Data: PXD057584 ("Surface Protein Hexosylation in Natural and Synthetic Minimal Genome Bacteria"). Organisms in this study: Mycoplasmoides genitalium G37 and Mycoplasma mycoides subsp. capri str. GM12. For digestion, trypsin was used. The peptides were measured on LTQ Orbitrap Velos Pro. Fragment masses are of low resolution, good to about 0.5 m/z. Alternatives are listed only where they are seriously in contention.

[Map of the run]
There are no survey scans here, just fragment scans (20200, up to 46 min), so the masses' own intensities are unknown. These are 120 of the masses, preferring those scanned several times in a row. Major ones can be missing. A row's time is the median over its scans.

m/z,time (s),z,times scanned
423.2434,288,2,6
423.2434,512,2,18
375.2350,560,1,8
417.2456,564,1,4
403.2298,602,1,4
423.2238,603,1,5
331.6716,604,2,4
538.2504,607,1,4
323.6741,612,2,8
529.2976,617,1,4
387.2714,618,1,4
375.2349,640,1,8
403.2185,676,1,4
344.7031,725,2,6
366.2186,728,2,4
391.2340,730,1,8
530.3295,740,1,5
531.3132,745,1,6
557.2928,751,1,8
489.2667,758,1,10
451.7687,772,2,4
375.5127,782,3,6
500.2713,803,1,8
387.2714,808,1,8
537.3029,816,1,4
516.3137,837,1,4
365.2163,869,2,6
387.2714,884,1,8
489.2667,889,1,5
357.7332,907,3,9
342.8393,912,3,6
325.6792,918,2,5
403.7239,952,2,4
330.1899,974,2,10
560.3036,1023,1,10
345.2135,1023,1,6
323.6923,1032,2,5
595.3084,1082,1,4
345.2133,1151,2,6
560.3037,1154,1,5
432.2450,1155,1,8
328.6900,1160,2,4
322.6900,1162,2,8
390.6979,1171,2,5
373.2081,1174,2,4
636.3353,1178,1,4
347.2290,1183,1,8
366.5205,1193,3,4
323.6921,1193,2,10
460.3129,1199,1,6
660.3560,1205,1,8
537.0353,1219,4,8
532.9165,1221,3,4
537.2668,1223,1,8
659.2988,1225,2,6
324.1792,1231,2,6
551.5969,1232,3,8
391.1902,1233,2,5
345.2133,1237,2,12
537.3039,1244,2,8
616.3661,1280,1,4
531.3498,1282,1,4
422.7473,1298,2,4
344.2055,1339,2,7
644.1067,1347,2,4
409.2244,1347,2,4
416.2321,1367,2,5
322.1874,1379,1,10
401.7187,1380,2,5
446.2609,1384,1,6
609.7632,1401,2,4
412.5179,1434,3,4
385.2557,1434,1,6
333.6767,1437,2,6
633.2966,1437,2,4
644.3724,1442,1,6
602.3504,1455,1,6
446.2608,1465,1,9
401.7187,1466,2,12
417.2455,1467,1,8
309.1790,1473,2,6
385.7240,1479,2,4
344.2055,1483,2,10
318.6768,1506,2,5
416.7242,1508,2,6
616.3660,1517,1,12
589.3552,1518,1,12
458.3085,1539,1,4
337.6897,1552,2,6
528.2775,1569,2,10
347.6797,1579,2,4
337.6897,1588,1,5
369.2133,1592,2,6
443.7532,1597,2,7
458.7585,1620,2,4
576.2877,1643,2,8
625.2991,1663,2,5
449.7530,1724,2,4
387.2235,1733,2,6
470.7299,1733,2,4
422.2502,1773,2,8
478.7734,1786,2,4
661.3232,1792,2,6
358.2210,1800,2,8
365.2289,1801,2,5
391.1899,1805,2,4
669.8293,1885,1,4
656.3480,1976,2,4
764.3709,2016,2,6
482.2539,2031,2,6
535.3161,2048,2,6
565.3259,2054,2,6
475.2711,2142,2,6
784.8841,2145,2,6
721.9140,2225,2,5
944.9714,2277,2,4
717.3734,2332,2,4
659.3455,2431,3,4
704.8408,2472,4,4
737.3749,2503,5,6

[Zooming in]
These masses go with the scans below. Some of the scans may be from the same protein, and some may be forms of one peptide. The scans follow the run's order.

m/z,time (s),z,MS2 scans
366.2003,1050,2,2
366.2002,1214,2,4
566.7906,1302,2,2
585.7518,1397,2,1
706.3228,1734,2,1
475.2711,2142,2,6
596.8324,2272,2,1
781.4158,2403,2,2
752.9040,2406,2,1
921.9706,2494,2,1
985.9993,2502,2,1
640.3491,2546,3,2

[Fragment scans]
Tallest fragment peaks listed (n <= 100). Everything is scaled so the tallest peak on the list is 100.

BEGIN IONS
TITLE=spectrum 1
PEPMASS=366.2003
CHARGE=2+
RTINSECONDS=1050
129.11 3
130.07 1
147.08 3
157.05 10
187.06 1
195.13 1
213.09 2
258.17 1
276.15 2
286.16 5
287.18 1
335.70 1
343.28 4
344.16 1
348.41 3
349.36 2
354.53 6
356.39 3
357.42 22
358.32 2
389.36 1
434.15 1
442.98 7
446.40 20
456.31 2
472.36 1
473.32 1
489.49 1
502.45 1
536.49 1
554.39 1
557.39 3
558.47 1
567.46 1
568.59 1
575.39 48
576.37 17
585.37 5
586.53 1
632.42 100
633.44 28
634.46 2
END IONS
Peaks accounted for:
mz,ion
147.08,y1
276.15,y2
446.40,y4
575.39,y5
632.42,y6
157.05,b2
286.16,b3
343.28,b4
456.31,b5
585.37,b6
357.42,precursor-H2O++
576.37,y5 isotope
586.53,b6 isotope
633.44,y6 isotope
Peptide: VGEGIEK
Confidence in the match: 0.99
Source protein: Elongation factor Ts (tsf, P61335, Mycoplasma mycoides)

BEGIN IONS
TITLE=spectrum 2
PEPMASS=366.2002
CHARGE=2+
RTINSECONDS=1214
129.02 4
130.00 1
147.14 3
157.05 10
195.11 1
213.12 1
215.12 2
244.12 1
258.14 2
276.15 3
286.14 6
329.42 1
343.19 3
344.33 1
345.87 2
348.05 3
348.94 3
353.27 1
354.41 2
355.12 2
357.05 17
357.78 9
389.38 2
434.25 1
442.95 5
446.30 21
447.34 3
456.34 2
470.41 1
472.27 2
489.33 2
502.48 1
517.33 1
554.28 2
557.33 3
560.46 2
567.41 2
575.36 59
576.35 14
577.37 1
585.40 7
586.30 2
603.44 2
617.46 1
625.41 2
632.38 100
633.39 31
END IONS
The same precursor as scan 1, but 3 min later. The peaks in common include scan 1's b4, b5, b6, y1, y2, y4, y5 and y6.
Peaks accounted for:
mz,ion
147.14,y1
276.15,y2
446.30,y4
575.36,y5
632.38,y6
157.05,b2
286.14,b3
343.19,b4
456.34,b5
585.40,b6
357.05,precursor-H2O++
447.34,y4 isotope
576.35,y5 isotope
586.30,b6 isotope
633.39,y6 isotope
Peptide: VGEGIEK
Confidence in the match: 0.99
Source protein: Elongation factor Ts (tsf, P61335, Mycoplasma mycoides)

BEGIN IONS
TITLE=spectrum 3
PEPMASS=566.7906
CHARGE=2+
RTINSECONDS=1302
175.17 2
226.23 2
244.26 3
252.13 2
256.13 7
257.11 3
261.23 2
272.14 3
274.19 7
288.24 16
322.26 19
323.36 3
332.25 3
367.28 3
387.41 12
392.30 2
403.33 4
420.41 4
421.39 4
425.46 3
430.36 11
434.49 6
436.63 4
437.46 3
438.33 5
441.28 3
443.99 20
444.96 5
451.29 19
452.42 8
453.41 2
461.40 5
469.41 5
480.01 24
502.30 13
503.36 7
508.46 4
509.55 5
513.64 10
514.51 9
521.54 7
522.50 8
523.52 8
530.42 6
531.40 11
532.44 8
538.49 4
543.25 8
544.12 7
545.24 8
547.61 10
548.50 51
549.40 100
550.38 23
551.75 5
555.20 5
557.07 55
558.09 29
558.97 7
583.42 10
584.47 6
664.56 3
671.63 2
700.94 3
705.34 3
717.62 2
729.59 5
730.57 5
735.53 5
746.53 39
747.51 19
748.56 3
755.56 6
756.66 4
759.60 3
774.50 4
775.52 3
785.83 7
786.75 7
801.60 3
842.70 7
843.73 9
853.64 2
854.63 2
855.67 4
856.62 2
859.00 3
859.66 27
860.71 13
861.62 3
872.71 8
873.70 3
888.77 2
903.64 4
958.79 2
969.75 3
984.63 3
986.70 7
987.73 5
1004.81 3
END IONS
Peaks accounted for:
mz,ion
261.23,y2
332.25,y3
469.41,y4
583.42,y5
746.53,y6
859.66,y7
430.36,y7++
480.01,y8++
175.17,b2
274.19,b3
387.41,b4
664.56,b6
801.60,b7
872.71,b8
986.70,b9
244.26,y2-NH3
451.29,y4-H2O
747.51,y6 isotope
860.71,y7 isotope
873.70,b8 isotope
987.73,b9 isotope
Peptide: SSVIYNHANK
Confidence in the match: 0.99
Source protein: Elongation factor Ts (tsf, P61335, Mycoplasma mycoides)

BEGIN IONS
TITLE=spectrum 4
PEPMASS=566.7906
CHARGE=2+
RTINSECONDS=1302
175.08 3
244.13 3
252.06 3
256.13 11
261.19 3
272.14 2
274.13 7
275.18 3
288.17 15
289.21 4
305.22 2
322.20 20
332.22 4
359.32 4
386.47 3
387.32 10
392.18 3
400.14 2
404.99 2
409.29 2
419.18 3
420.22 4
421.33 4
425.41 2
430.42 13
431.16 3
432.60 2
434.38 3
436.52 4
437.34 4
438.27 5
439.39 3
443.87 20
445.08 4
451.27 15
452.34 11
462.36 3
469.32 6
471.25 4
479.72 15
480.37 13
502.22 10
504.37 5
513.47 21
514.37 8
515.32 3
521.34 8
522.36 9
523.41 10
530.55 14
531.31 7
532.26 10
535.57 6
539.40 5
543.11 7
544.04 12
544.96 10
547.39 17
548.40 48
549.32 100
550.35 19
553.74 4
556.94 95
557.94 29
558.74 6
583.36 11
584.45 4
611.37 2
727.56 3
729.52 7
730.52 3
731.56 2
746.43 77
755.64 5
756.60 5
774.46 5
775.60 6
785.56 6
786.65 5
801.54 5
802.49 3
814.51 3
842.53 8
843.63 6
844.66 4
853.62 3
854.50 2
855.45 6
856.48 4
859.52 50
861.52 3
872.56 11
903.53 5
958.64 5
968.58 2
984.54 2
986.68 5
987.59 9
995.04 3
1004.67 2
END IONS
Same precursor as scan 3 and at about the same time. The peaks in common include that scan's b8, y2, y3, y4, y5, y6, y7 and y7++.
Peaks accounted for:
mz,ion
261.19,y2
332.22,y3
469.32,y4
583.36,y5
746.43,y6
859.52,y7
430.42,y7++
523.41,y9++
175.08,b2
274.13,b3
387.32,b4
801.54,b7
872.56,b8
451.27,y4-H2O
256.13,b3-H2O
532.26,b5-H2O
855.45,b8-NH3
968.58,b9-H2O
359.32,a4
522.36,a5
584.45,y5 isotope
802.49,b7 isotope
856.48,b8-NH3 isotope
Peptide: SSVIYNHANK
Confidence in the match: 0.99
Source protein: Elongation factor Ts (tsf, P61335, Mycoplasma mycoides)

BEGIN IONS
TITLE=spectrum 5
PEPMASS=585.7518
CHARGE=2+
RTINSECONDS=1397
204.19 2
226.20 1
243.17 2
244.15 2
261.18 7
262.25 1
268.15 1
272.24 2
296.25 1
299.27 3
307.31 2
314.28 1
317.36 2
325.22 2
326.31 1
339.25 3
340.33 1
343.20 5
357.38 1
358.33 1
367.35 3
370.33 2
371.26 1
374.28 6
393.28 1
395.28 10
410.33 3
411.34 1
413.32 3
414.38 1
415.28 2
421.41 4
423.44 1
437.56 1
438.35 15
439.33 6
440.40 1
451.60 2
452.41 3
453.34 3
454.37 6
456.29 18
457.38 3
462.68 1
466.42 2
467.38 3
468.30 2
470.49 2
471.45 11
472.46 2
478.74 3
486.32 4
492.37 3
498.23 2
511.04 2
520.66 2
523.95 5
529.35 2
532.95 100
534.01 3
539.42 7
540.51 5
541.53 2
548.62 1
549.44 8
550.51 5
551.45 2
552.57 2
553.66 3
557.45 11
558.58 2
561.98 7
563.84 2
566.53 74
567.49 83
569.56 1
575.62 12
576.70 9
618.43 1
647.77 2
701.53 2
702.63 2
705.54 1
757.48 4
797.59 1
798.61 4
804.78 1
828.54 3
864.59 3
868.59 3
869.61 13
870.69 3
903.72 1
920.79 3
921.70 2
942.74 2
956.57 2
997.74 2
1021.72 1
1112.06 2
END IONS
Peaks accounted for:
mz,ion
757.48,y6
828.54,y7
343.20,b3
471.45,b5
864.59,b8
325.22,b3-H2O
454.37,b5-NH3
472.46,b5 isotope
Peptide: ITQAGM(+15.99)MDC(+57.02)K
Confidence in the match: 0.25
Alternative assignments: ITQAGMM(+15.99)DC(+57.02)K (confidence 0.20); something unlisted (confidence 0.55)
Source protein: Elongation factor Ts (tsf, P61335, Mycoplasma mycoides), if the peptide is right

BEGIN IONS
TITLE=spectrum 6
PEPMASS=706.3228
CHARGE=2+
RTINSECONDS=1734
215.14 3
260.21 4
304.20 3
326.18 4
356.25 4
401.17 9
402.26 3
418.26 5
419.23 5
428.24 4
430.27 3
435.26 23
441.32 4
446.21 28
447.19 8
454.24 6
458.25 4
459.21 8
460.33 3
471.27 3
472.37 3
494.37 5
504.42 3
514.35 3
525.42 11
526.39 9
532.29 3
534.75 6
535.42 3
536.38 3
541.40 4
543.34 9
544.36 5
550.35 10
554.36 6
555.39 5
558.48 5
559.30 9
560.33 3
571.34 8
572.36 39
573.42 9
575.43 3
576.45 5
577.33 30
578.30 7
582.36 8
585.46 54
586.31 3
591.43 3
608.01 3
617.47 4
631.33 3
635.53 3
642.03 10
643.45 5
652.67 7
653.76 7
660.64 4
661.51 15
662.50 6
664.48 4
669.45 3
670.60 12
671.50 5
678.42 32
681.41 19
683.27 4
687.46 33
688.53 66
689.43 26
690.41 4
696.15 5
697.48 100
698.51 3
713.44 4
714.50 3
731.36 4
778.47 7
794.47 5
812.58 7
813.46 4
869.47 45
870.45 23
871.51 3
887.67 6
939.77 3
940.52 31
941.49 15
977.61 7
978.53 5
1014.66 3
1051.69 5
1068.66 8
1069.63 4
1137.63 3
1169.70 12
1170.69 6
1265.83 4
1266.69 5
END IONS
Peaks accounted for:
mz,ion
550.35,y4
681.41,y5
869.47,y7
940.52,y8
1169.70,y10
585.46,y10++
642.03,y11++
472.37,b4
543.34,b5
731.36,b7
977.61,b9
1137.63,b10
418.26,y3-NH3
794.47,y6-H2O
326.18,b3-H2O
454.24,b4-H2O
525.42,b5-H2O
582.36,b6-H2O
713.44,b7-H2O
215.14,a2
572.36,a6
435.26,y3 or y7++
697.48,precursor-H2O++
870.45,y7 isotope
941.49,y8 isotope
978.53,b9 isotope
1170.69,y10 isotope
Peptide: EITQAGMMDC(+57.02)KK
Confidence in the match: 0.99
Source protein: Elongation factor Ts (tsf, P61335, Mycoplasma mycoides)

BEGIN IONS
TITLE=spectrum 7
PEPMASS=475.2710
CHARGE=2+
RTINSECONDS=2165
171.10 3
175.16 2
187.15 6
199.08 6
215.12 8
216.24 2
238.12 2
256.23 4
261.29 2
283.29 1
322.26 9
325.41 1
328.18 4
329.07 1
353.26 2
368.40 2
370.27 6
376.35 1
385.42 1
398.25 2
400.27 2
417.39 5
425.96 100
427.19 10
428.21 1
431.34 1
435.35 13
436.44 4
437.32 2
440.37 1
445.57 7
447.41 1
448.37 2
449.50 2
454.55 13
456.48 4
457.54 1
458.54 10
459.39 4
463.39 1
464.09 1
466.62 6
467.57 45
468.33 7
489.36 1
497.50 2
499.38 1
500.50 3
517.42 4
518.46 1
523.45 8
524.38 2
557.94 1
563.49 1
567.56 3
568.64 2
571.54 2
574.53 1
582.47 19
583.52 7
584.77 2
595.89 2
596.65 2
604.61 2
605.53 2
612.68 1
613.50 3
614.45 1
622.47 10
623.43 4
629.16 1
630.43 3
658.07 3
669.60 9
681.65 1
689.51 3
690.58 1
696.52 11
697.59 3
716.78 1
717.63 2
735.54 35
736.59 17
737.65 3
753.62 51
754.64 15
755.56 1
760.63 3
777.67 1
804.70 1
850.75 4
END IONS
Peaks accounted for:
mz,ion
523.45,y4
622.47,y5
735.54,y6
215.12,b2
689.51,b6
187.15,a2
524.38,y4 isotope
623.43,y5 isotope
690.58,b6 isotope
736.59,y6 isotope
Peptide: TLLVFDNK
Confidence in the match: 0.40
Alternative assignments: something unlisted (confidence 0.60)
Source protein: Elongation factor Ts (tsf, P61335, Mycoplasma mycoides), if the peptide is right

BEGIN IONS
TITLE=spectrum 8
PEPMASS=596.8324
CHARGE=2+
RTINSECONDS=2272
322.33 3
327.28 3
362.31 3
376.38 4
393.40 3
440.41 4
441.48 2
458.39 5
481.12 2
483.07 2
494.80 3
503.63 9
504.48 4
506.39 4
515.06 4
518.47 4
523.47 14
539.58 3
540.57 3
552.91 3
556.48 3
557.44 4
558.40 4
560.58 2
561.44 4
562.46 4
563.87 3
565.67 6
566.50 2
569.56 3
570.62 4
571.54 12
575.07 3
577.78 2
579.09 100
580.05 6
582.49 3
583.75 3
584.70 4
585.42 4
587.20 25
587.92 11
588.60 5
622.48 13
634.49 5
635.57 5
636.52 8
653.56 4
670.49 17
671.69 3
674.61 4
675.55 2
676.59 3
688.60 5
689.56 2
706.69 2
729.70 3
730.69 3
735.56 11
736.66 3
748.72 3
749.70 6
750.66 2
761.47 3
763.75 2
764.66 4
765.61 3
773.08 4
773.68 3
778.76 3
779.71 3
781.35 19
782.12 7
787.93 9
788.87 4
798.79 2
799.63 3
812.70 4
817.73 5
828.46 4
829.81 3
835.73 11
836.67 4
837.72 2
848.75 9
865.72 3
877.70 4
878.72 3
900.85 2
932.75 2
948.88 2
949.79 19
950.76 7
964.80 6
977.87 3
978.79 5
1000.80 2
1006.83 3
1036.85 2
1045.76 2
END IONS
Peaks accounted for:
mz,ion
376.38,y3
523.47,y4
622.48,y5
735.56,y6
848.75,y7
949.79,y8
458.39,b4
571.54,b5
670.49,b6
817.73,b7
440.41,b4-H2O
799.63,b7-H2O
587.92,precursor-H2O++
736.66,y6 isotope
950.76,y8 isotope
Peptide: (+57.02)-VSTLLVFDNK
Confidence in the match: 0.85
Alternative assignments: something unlisted (confidence 0.15)
Source protein: Elongation factor Ts (tsf, P61335, Mycoplasma mycoides)

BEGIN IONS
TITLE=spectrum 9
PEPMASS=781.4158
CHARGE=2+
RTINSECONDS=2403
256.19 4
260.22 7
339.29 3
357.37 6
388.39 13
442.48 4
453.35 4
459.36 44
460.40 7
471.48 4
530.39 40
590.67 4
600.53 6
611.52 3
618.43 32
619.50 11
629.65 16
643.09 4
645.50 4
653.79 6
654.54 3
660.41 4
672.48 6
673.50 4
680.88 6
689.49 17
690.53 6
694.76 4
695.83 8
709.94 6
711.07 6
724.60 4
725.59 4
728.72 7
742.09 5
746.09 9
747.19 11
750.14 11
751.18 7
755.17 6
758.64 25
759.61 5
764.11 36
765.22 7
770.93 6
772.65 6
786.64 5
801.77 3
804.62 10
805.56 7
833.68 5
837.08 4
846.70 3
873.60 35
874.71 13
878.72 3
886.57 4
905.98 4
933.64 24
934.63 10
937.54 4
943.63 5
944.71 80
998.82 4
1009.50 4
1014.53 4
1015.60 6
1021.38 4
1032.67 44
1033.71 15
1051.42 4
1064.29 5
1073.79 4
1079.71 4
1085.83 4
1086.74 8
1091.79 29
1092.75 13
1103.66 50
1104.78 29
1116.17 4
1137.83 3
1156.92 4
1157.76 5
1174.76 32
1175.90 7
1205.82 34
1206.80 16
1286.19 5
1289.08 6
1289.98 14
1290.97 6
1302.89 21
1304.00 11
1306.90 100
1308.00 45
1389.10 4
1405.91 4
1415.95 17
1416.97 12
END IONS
Peaks accounted for:
mz,ion
388.39,y3
459.36,y4
530.39,y5
629.65,y6
758.64,y7
873.60,y8
944.71,y9
1091.79,y10
1205.82,y11
1306.90,y12
1405.91,y13
357.37,b3
471.48,b4
618.43,b5
689.49,b6
804.62,b7
933.64,b8
1032.67,b9
1103.66,b10
1174.76,b11
1302.89,b12
1415.95,b13
442.48,y4-NH3
1073.79,y10-H2O
339.29,b3-H2O
453.35,b4-H2O
600.53,b5-H2O
672.48,b6-NH3
786.64,b7-H2O
1015.60,b9-NH3
1086.74,b10-NH3
1157.76,b11-NH3
460.40,y4 isotope
619.50,b5 isotope
690.53,b6 isotope
759.61,y7 isotope
874.71,y8 isotope
934.63,b8 isotope
1033.71,b9 isotope
1092.75,y10 isotope
1104.78,b10 isotope
1175.90,b11 isotope
1206.80,y11 isotope
1304.00,b12 isotope
1308.00,y12 isotope
1416.97,b13 isotope
Peptide: (+57.02)-VVTNFADEVAAQLK
Confidence in the match: 0.90
Source protein: Elongation factor Ts (tsf, P61335, Mycoplasma mycoides)

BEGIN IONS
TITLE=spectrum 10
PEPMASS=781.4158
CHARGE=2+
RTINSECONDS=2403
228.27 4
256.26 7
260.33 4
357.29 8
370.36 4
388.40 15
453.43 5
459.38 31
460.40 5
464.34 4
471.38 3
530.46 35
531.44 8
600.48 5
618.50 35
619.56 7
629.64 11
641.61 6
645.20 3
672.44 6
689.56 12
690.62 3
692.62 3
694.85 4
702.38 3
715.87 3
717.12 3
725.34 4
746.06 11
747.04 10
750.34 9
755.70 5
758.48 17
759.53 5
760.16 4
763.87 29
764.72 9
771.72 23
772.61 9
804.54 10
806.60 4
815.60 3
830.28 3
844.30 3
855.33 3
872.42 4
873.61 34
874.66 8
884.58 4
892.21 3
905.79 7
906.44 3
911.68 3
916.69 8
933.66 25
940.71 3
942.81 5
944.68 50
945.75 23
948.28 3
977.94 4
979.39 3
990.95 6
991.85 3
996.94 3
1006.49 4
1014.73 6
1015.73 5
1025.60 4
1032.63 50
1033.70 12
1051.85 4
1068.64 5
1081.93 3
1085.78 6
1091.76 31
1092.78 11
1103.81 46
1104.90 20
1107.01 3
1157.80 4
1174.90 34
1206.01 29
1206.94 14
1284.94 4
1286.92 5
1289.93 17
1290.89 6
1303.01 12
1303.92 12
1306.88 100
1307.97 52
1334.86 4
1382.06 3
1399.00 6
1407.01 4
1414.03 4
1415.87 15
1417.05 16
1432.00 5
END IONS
The same precursor as scan 9 and at about the same time. The peaks in common include that scan's y4, y5, y6, y7, y8, y9, y10 and y12.
Peaks accounted for:
mz,ion
260.33,y2
388.40,y3
459.38,y4
530.46,y5
629.64,y6
758.48,y7
873.61,y8
944.68,y9
1091.76,y10
1306.88,y12
256.26,b2
357.29,b3
471.38,b4
618.50,b5
689.56,b6
804.54,b7
933.66,b8
1032.63,b9
1103.81,b10
1174.90,b11
1415.87,b13
453.43,b4-H2O
600.48,b5-H2O
672.44,b6-NH3
1014.73,b9-H2O
1085.78,b10-H2O
1157.80,b11-NH3
228.27,a2
460.40,y4 isotope
531.44,y5 isotope
619.56,b5 isotope
690.62,b6 isotope
759.53,y7 isotope
874.66,y8 isotope
945.75,y9 isotope
1033.70,b9 isotope
1092.78,y10 isotope
1104.90,b10 isotope
1307.97,y12 isotope
1417.05,b13 isotope
Peptide: (+57.02)-VVTNFADEVAAQLK
Confidence in the match: 0.75
Alternative assignments: something unlisted (confidence 0.25)
Source protein: Elongation factor Ts (tsf, P61335, Mycoplasma mycoides), if the peptide is right

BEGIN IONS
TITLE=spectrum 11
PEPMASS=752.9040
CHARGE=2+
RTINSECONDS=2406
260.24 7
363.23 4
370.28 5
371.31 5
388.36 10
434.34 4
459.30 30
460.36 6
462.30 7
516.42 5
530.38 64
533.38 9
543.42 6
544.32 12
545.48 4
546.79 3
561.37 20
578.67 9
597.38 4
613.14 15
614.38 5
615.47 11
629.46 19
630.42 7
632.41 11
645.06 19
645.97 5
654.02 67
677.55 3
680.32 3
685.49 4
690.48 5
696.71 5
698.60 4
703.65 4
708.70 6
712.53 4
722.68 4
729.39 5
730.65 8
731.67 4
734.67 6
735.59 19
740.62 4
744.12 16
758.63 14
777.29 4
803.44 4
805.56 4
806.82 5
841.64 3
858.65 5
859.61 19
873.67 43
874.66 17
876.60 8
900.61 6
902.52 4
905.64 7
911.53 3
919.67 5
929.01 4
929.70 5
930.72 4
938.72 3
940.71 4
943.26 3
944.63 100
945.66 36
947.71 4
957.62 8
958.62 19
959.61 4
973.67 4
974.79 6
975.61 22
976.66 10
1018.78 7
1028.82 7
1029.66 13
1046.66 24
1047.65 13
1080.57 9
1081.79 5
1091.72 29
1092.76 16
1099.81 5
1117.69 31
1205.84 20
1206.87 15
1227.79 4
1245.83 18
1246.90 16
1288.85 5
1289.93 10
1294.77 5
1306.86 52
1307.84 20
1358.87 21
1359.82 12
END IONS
Relative to scan 9, this peptide measures about 57.02 Da lighter. Recurring here: that scan's y5, y6, y7, y8, y9, y10, y11 and y12. Shifted by that mass: scan 9's b5 to 561.37, b6 to 632.41, b8 to 876.60, b9 to 975.61, b10 to 1046.66.
Peaks accounted for:
mz,ion
260.24,y2
388.36,y3
459.30,y4
530.38,y5
629.46,y6
758.63,y7
873.67,y8
944.63,y9
1091.72,y10
1205.84,y11
1306.86,y12
654.02,y12++
561.37,b5
632.41,b6
876.60,b8
975.61,b9
1046.66,b10
1117.69,b11
1245.83,b12
1358.87,b13
370.28,y3-H2O
740.62,y7-H2O
1288.85,y12-H2O
645.06,y12-H2O++
543.42,b5-H2O
544.32,b5-NH3
615.47,b6-NH3
729.39,b7-H2O
858.65,b8-H2O
859.61,b8-NH3
957.62,b9-H2O
958.62,b9-NH3
1029.66,b10-NH3
1099.81,b11-H2O
1227.79,b12-H2O
533.38,a5
744.12,precursor-H2O++
460.36,y4 isotope
545.48,b5-NH3 isotope
630.42,y6 isotope
874.66,y8 isotope
945.66,y9 isotope
959.61,b9-NH3 isotope
976.66,b9 isotope
1047.65,b10 isotope
1092.76,y10 isotope
1206.87,y11 isotope
1246.90,b12 isotope
1307.84,y12 isotope
1359.82,b13 isotope
Peptide: VVTNFADEVAAQLK
Confidence in the match: 0.99
Source protein: Elongation factor Ts (tsf, P61335, Mycoplasma mycoides)

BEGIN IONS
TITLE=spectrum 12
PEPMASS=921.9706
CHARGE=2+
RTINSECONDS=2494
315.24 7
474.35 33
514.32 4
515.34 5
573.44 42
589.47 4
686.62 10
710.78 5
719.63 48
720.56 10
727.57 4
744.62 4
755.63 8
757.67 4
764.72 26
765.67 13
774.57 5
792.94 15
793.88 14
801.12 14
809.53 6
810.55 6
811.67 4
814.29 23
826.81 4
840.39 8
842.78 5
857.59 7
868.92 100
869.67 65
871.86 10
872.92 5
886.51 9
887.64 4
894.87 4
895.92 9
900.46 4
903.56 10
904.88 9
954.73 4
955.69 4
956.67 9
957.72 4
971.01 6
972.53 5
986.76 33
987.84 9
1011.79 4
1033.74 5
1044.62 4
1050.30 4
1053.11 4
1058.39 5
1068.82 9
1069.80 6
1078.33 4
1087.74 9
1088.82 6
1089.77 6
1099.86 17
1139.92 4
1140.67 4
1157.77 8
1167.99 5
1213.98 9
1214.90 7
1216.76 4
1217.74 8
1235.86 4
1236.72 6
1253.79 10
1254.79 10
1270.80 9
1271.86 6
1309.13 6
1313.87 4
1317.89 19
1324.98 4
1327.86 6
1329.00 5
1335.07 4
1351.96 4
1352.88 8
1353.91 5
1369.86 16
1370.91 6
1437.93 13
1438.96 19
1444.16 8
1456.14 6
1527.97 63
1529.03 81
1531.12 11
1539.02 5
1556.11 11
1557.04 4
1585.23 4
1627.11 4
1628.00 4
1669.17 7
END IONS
Peaks accounted for:
mz,ion
474.35,y3
573.44,y4
686.62,y5
757.67,y6
871.86,y7
986.76,y8
1099.86,y9
1213.98,y10
1327.86,y11
801.12,y14++
744.62,b7
857.59,b8
972.53,b9
1157.77,b11
1270.80,b12
1369.86,b13
1556.11,b14
1669.17,b15
727.57,b7-NH3
954.73,b9-H2O
1068.82,b10-H2O
1140.67,b11-NH3
1253.79,b12-NH3
1351.96,b13-H2O
1352.88,b13-NH3
1539.02,b14-NH3
872.92,y7 isotope
987.84,y8 isotope
1069.80,b10-H2O isotope
1214.90,y10 isotope
1254.79,b12-NH3 isotope
1271.86,b12 isotope
1329.00,y11 isotope
1353.91,b13-NH3 isotope
1370.91,b13 isotope
1557.04,b14 isotope
Peptide: LEASDNNIDNAIVWLR
Confidence in the match: 0.99
Source protein: Elongation factor Ts (tsf, P61335, Mycoplasma mycoides)

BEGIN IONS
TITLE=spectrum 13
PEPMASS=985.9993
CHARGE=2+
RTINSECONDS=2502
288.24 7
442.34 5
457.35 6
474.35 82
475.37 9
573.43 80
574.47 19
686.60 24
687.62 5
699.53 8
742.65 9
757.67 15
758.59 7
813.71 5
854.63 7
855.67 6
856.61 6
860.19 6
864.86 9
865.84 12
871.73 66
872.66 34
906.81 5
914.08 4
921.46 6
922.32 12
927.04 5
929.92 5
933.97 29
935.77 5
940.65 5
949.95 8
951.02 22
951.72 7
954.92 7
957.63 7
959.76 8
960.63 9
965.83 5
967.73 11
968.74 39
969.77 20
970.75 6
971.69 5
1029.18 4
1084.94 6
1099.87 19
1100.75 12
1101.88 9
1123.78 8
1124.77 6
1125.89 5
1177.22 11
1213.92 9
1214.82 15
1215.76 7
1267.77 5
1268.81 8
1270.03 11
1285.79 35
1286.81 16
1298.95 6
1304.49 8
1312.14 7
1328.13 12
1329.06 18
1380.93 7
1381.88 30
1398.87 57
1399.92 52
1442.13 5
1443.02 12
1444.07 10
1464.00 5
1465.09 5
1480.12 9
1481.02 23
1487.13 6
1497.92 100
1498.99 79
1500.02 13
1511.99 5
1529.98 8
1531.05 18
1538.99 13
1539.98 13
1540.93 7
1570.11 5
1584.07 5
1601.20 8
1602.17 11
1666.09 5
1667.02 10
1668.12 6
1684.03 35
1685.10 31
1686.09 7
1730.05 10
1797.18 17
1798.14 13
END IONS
Compared with scan 12, the neutral mass is about 128.06 Da heavier. The peaks in common include scan 12's y3, y4, y5, y6, y7, y9 and y10. Shifted by that mass: that scan's b11 to 1285.79 (b12 here), b12 to 1398.87 (b13 here), b13 to 1497.92 (b14 here), b14 to 1684.03 (b15 here), b15 to 1797.18 (b16 here).
Peaks accounted for:
mz,ion
474.35,y3
573.43,y4
686.60,y5
757.67,y6
871.73,y7
1099.87,y9
1213.92,y10
1443.02,y12
1529.98,y13
1601.20,y14
1730.05,y15
865.84,y15++
922.32,y16++
442.34,b4
758.59,b7
1214.82,b11
1285.79,b12
1398.87,b13
1497.92,b14
1684.03,b15
1797.18,b16
1511.99,y13-H2O
1584.07,y14-NH3
967.73,b9-H2O
1267.77,b12-H2O
1268.81,b12-NH3
1380.93,b13-H2O
1381.88,b13-NH3
1666.09,b15-H2O
1667.02,b15-NH3
957.63,a9
475.37,y3 isotope
574.47,y4 isotope
687.62,y5 isotope
1215.76,b11 isotope
1286.81,b12 isotope
1399.92,b13 isotope
1444.07,y12 isotope
1498.99,b14 isotope
1668.12,b15-NH3 isotope
1685.10,b15 isotope
1798.14,b16 isotope
Peptide: (+57.02)-ALEASDNNIDNAIVWLR
Confidence in the match: 0.85
Alternative assignments: something unlisted (confidence 0.15)
Source protein: Elongation factor Ts (tsf, P61335, Mycoplasma mycoides)

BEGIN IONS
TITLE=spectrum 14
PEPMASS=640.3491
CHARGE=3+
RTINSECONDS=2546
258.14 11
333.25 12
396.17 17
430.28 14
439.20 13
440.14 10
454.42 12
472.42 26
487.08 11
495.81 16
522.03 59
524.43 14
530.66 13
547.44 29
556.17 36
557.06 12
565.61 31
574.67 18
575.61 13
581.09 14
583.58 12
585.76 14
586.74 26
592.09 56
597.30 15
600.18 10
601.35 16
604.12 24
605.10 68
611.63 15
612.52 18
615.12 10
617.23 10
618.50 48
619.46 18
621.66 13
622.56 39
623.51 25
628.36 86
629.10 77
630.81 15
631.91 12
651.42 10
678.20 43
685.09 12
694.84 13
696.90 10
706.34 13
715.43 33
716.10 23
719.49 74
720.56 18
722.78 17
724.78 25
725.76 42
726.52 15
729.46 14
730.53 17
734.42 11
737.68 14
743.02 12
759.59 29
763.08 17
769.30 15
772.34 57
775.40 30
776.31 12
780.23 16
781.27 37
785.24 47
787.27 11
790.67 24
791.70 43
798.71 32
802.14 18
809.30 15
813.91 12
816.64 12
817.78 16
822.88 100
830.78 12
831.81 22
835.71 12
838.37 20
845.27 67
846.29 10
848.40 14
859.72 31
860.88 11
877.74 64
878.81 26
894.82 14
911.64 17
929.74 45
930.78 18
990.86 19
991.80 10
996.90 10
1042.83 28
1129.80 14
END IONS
Peaks accounted for:
mz,ion
333.25,y3
547.44,y5
618.50,y6
719.49,y7
790.67,y8
877.74,y9
495.81,y10++
724.78,y14++
781.27,y15++
831.81,y16++
472.42,b5
729.46,b7
816.64,b8
929.74,b9
522.03,b10++
1129.80,b11
565.61,b11++
737.68,b15++
822.88,b17++
454.42,b5-H2O
911.64,b9-H2O
592.09,b12-H2O++
678.20,b14-H2O++
785.24,b16-H2O++
619.46,y6 isotope
720.56,y7 isotope
878.81,y9 isotope
930.78,b9 isotope
Peptide: SGLTIEQSLISATATIGEK
Confidence in the match: 0.99
Source protein: Elongation factor Ts (tsf, P61335, Mycoplasma mycoides)

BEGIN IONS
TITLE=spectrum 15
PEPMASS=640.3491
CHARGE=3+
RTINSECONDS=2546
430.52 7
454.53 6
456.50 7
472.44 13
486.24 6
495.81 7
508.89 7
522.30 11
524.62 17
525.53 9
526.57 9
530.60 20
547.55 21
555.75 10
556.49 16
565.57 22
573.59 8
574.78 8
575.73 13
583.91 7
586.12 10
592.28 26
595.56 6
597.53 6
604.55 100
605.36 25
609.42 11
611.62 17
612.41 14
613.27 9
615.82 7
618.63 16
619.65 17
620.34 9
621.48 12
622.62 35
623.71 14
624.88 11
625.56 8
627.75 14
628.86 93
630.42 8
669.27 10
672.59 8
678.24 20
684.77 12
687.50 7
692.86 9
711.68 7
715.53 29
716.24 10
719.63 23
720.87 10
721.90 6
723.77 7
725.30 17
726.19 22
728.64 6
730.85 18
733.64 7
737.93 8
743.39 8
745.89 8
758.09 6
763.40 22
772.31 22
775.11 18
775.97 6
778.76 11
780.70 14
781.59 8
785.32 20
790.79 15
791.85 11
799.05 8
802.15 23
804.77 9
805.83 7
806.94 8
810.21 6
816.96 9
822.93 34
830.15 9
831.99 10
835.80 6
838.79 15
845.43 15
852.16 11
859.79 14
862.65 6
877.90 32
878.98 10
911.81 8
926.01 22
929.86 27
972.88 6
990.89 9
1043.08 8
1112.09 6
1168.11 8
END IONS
Same precursor as scan 14 and at about the same time. Shared peaks include scan 14's b9, b11++, b17++, y5, y6, y7, y8 and y9.
Peaks accounted for:
mz,ion
547.55,y5
618.63,y6
719.63,y7
790.79,y8
877.90,y9
990.89,y10
472.44,b5
929.86,b9
565.57,b11++
822.93,b17++
454.53,b5-H2O
711.68,b7-H2O
456.50,b9-H2O++
728.64,b15-H2O++
878.98,y9 isotope
Peptide: SGLTIEQSLISATATIGEK
Confidence in the match: 0.99
Source protein: Elongation factor Ts (tsf, P61335, Mycoplasma mycoides)

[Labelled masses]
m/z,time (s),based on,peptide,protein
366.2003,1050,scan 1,VGEGIEK,tsf
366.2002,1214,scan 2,VGEGIEK,tsf
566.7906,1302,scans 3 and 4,SSVIYNHANK,tsf
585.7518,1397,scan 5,ITQAGM(+15.99)MDC(+57.02)K (only a guess),"tsf, if the peptide is right"
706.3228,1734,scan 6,EITQAGMMDC(+57.02)KK,tsf
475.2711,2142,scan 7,TLLVFDNK (only a guess),"tsf, if the peptide is right"
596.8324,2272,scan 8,(+57.02)-VSTLLVFDNK,tsf
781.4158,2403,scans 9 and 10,(+57.02)-VVTNFADEVAAQLK,tsf
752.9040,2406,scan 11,VVTNFADEVAAQLK,tsf
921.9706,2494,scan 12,LEASDNNIDNAIVWLR,tsf
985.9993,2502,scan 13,(+57.02)-ALEASDNNIDNAIVWLR,tsf
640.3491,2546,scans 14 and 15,SGLTIEQSLISATATIGEK,tsf

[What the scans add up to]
- Scans 1, 2, 3, 4, 6, 8, 9, 11, 12, 13, 14 and 15: 8 peptides of Elongation factor Ts (tsf, P61335, Mycoplasma mycoides). These scans cover residues 13-41, 117-135, 150-159, 161-170 and 275-295 of its 295 residues. Scans 5, 7 and 10 may belong here too.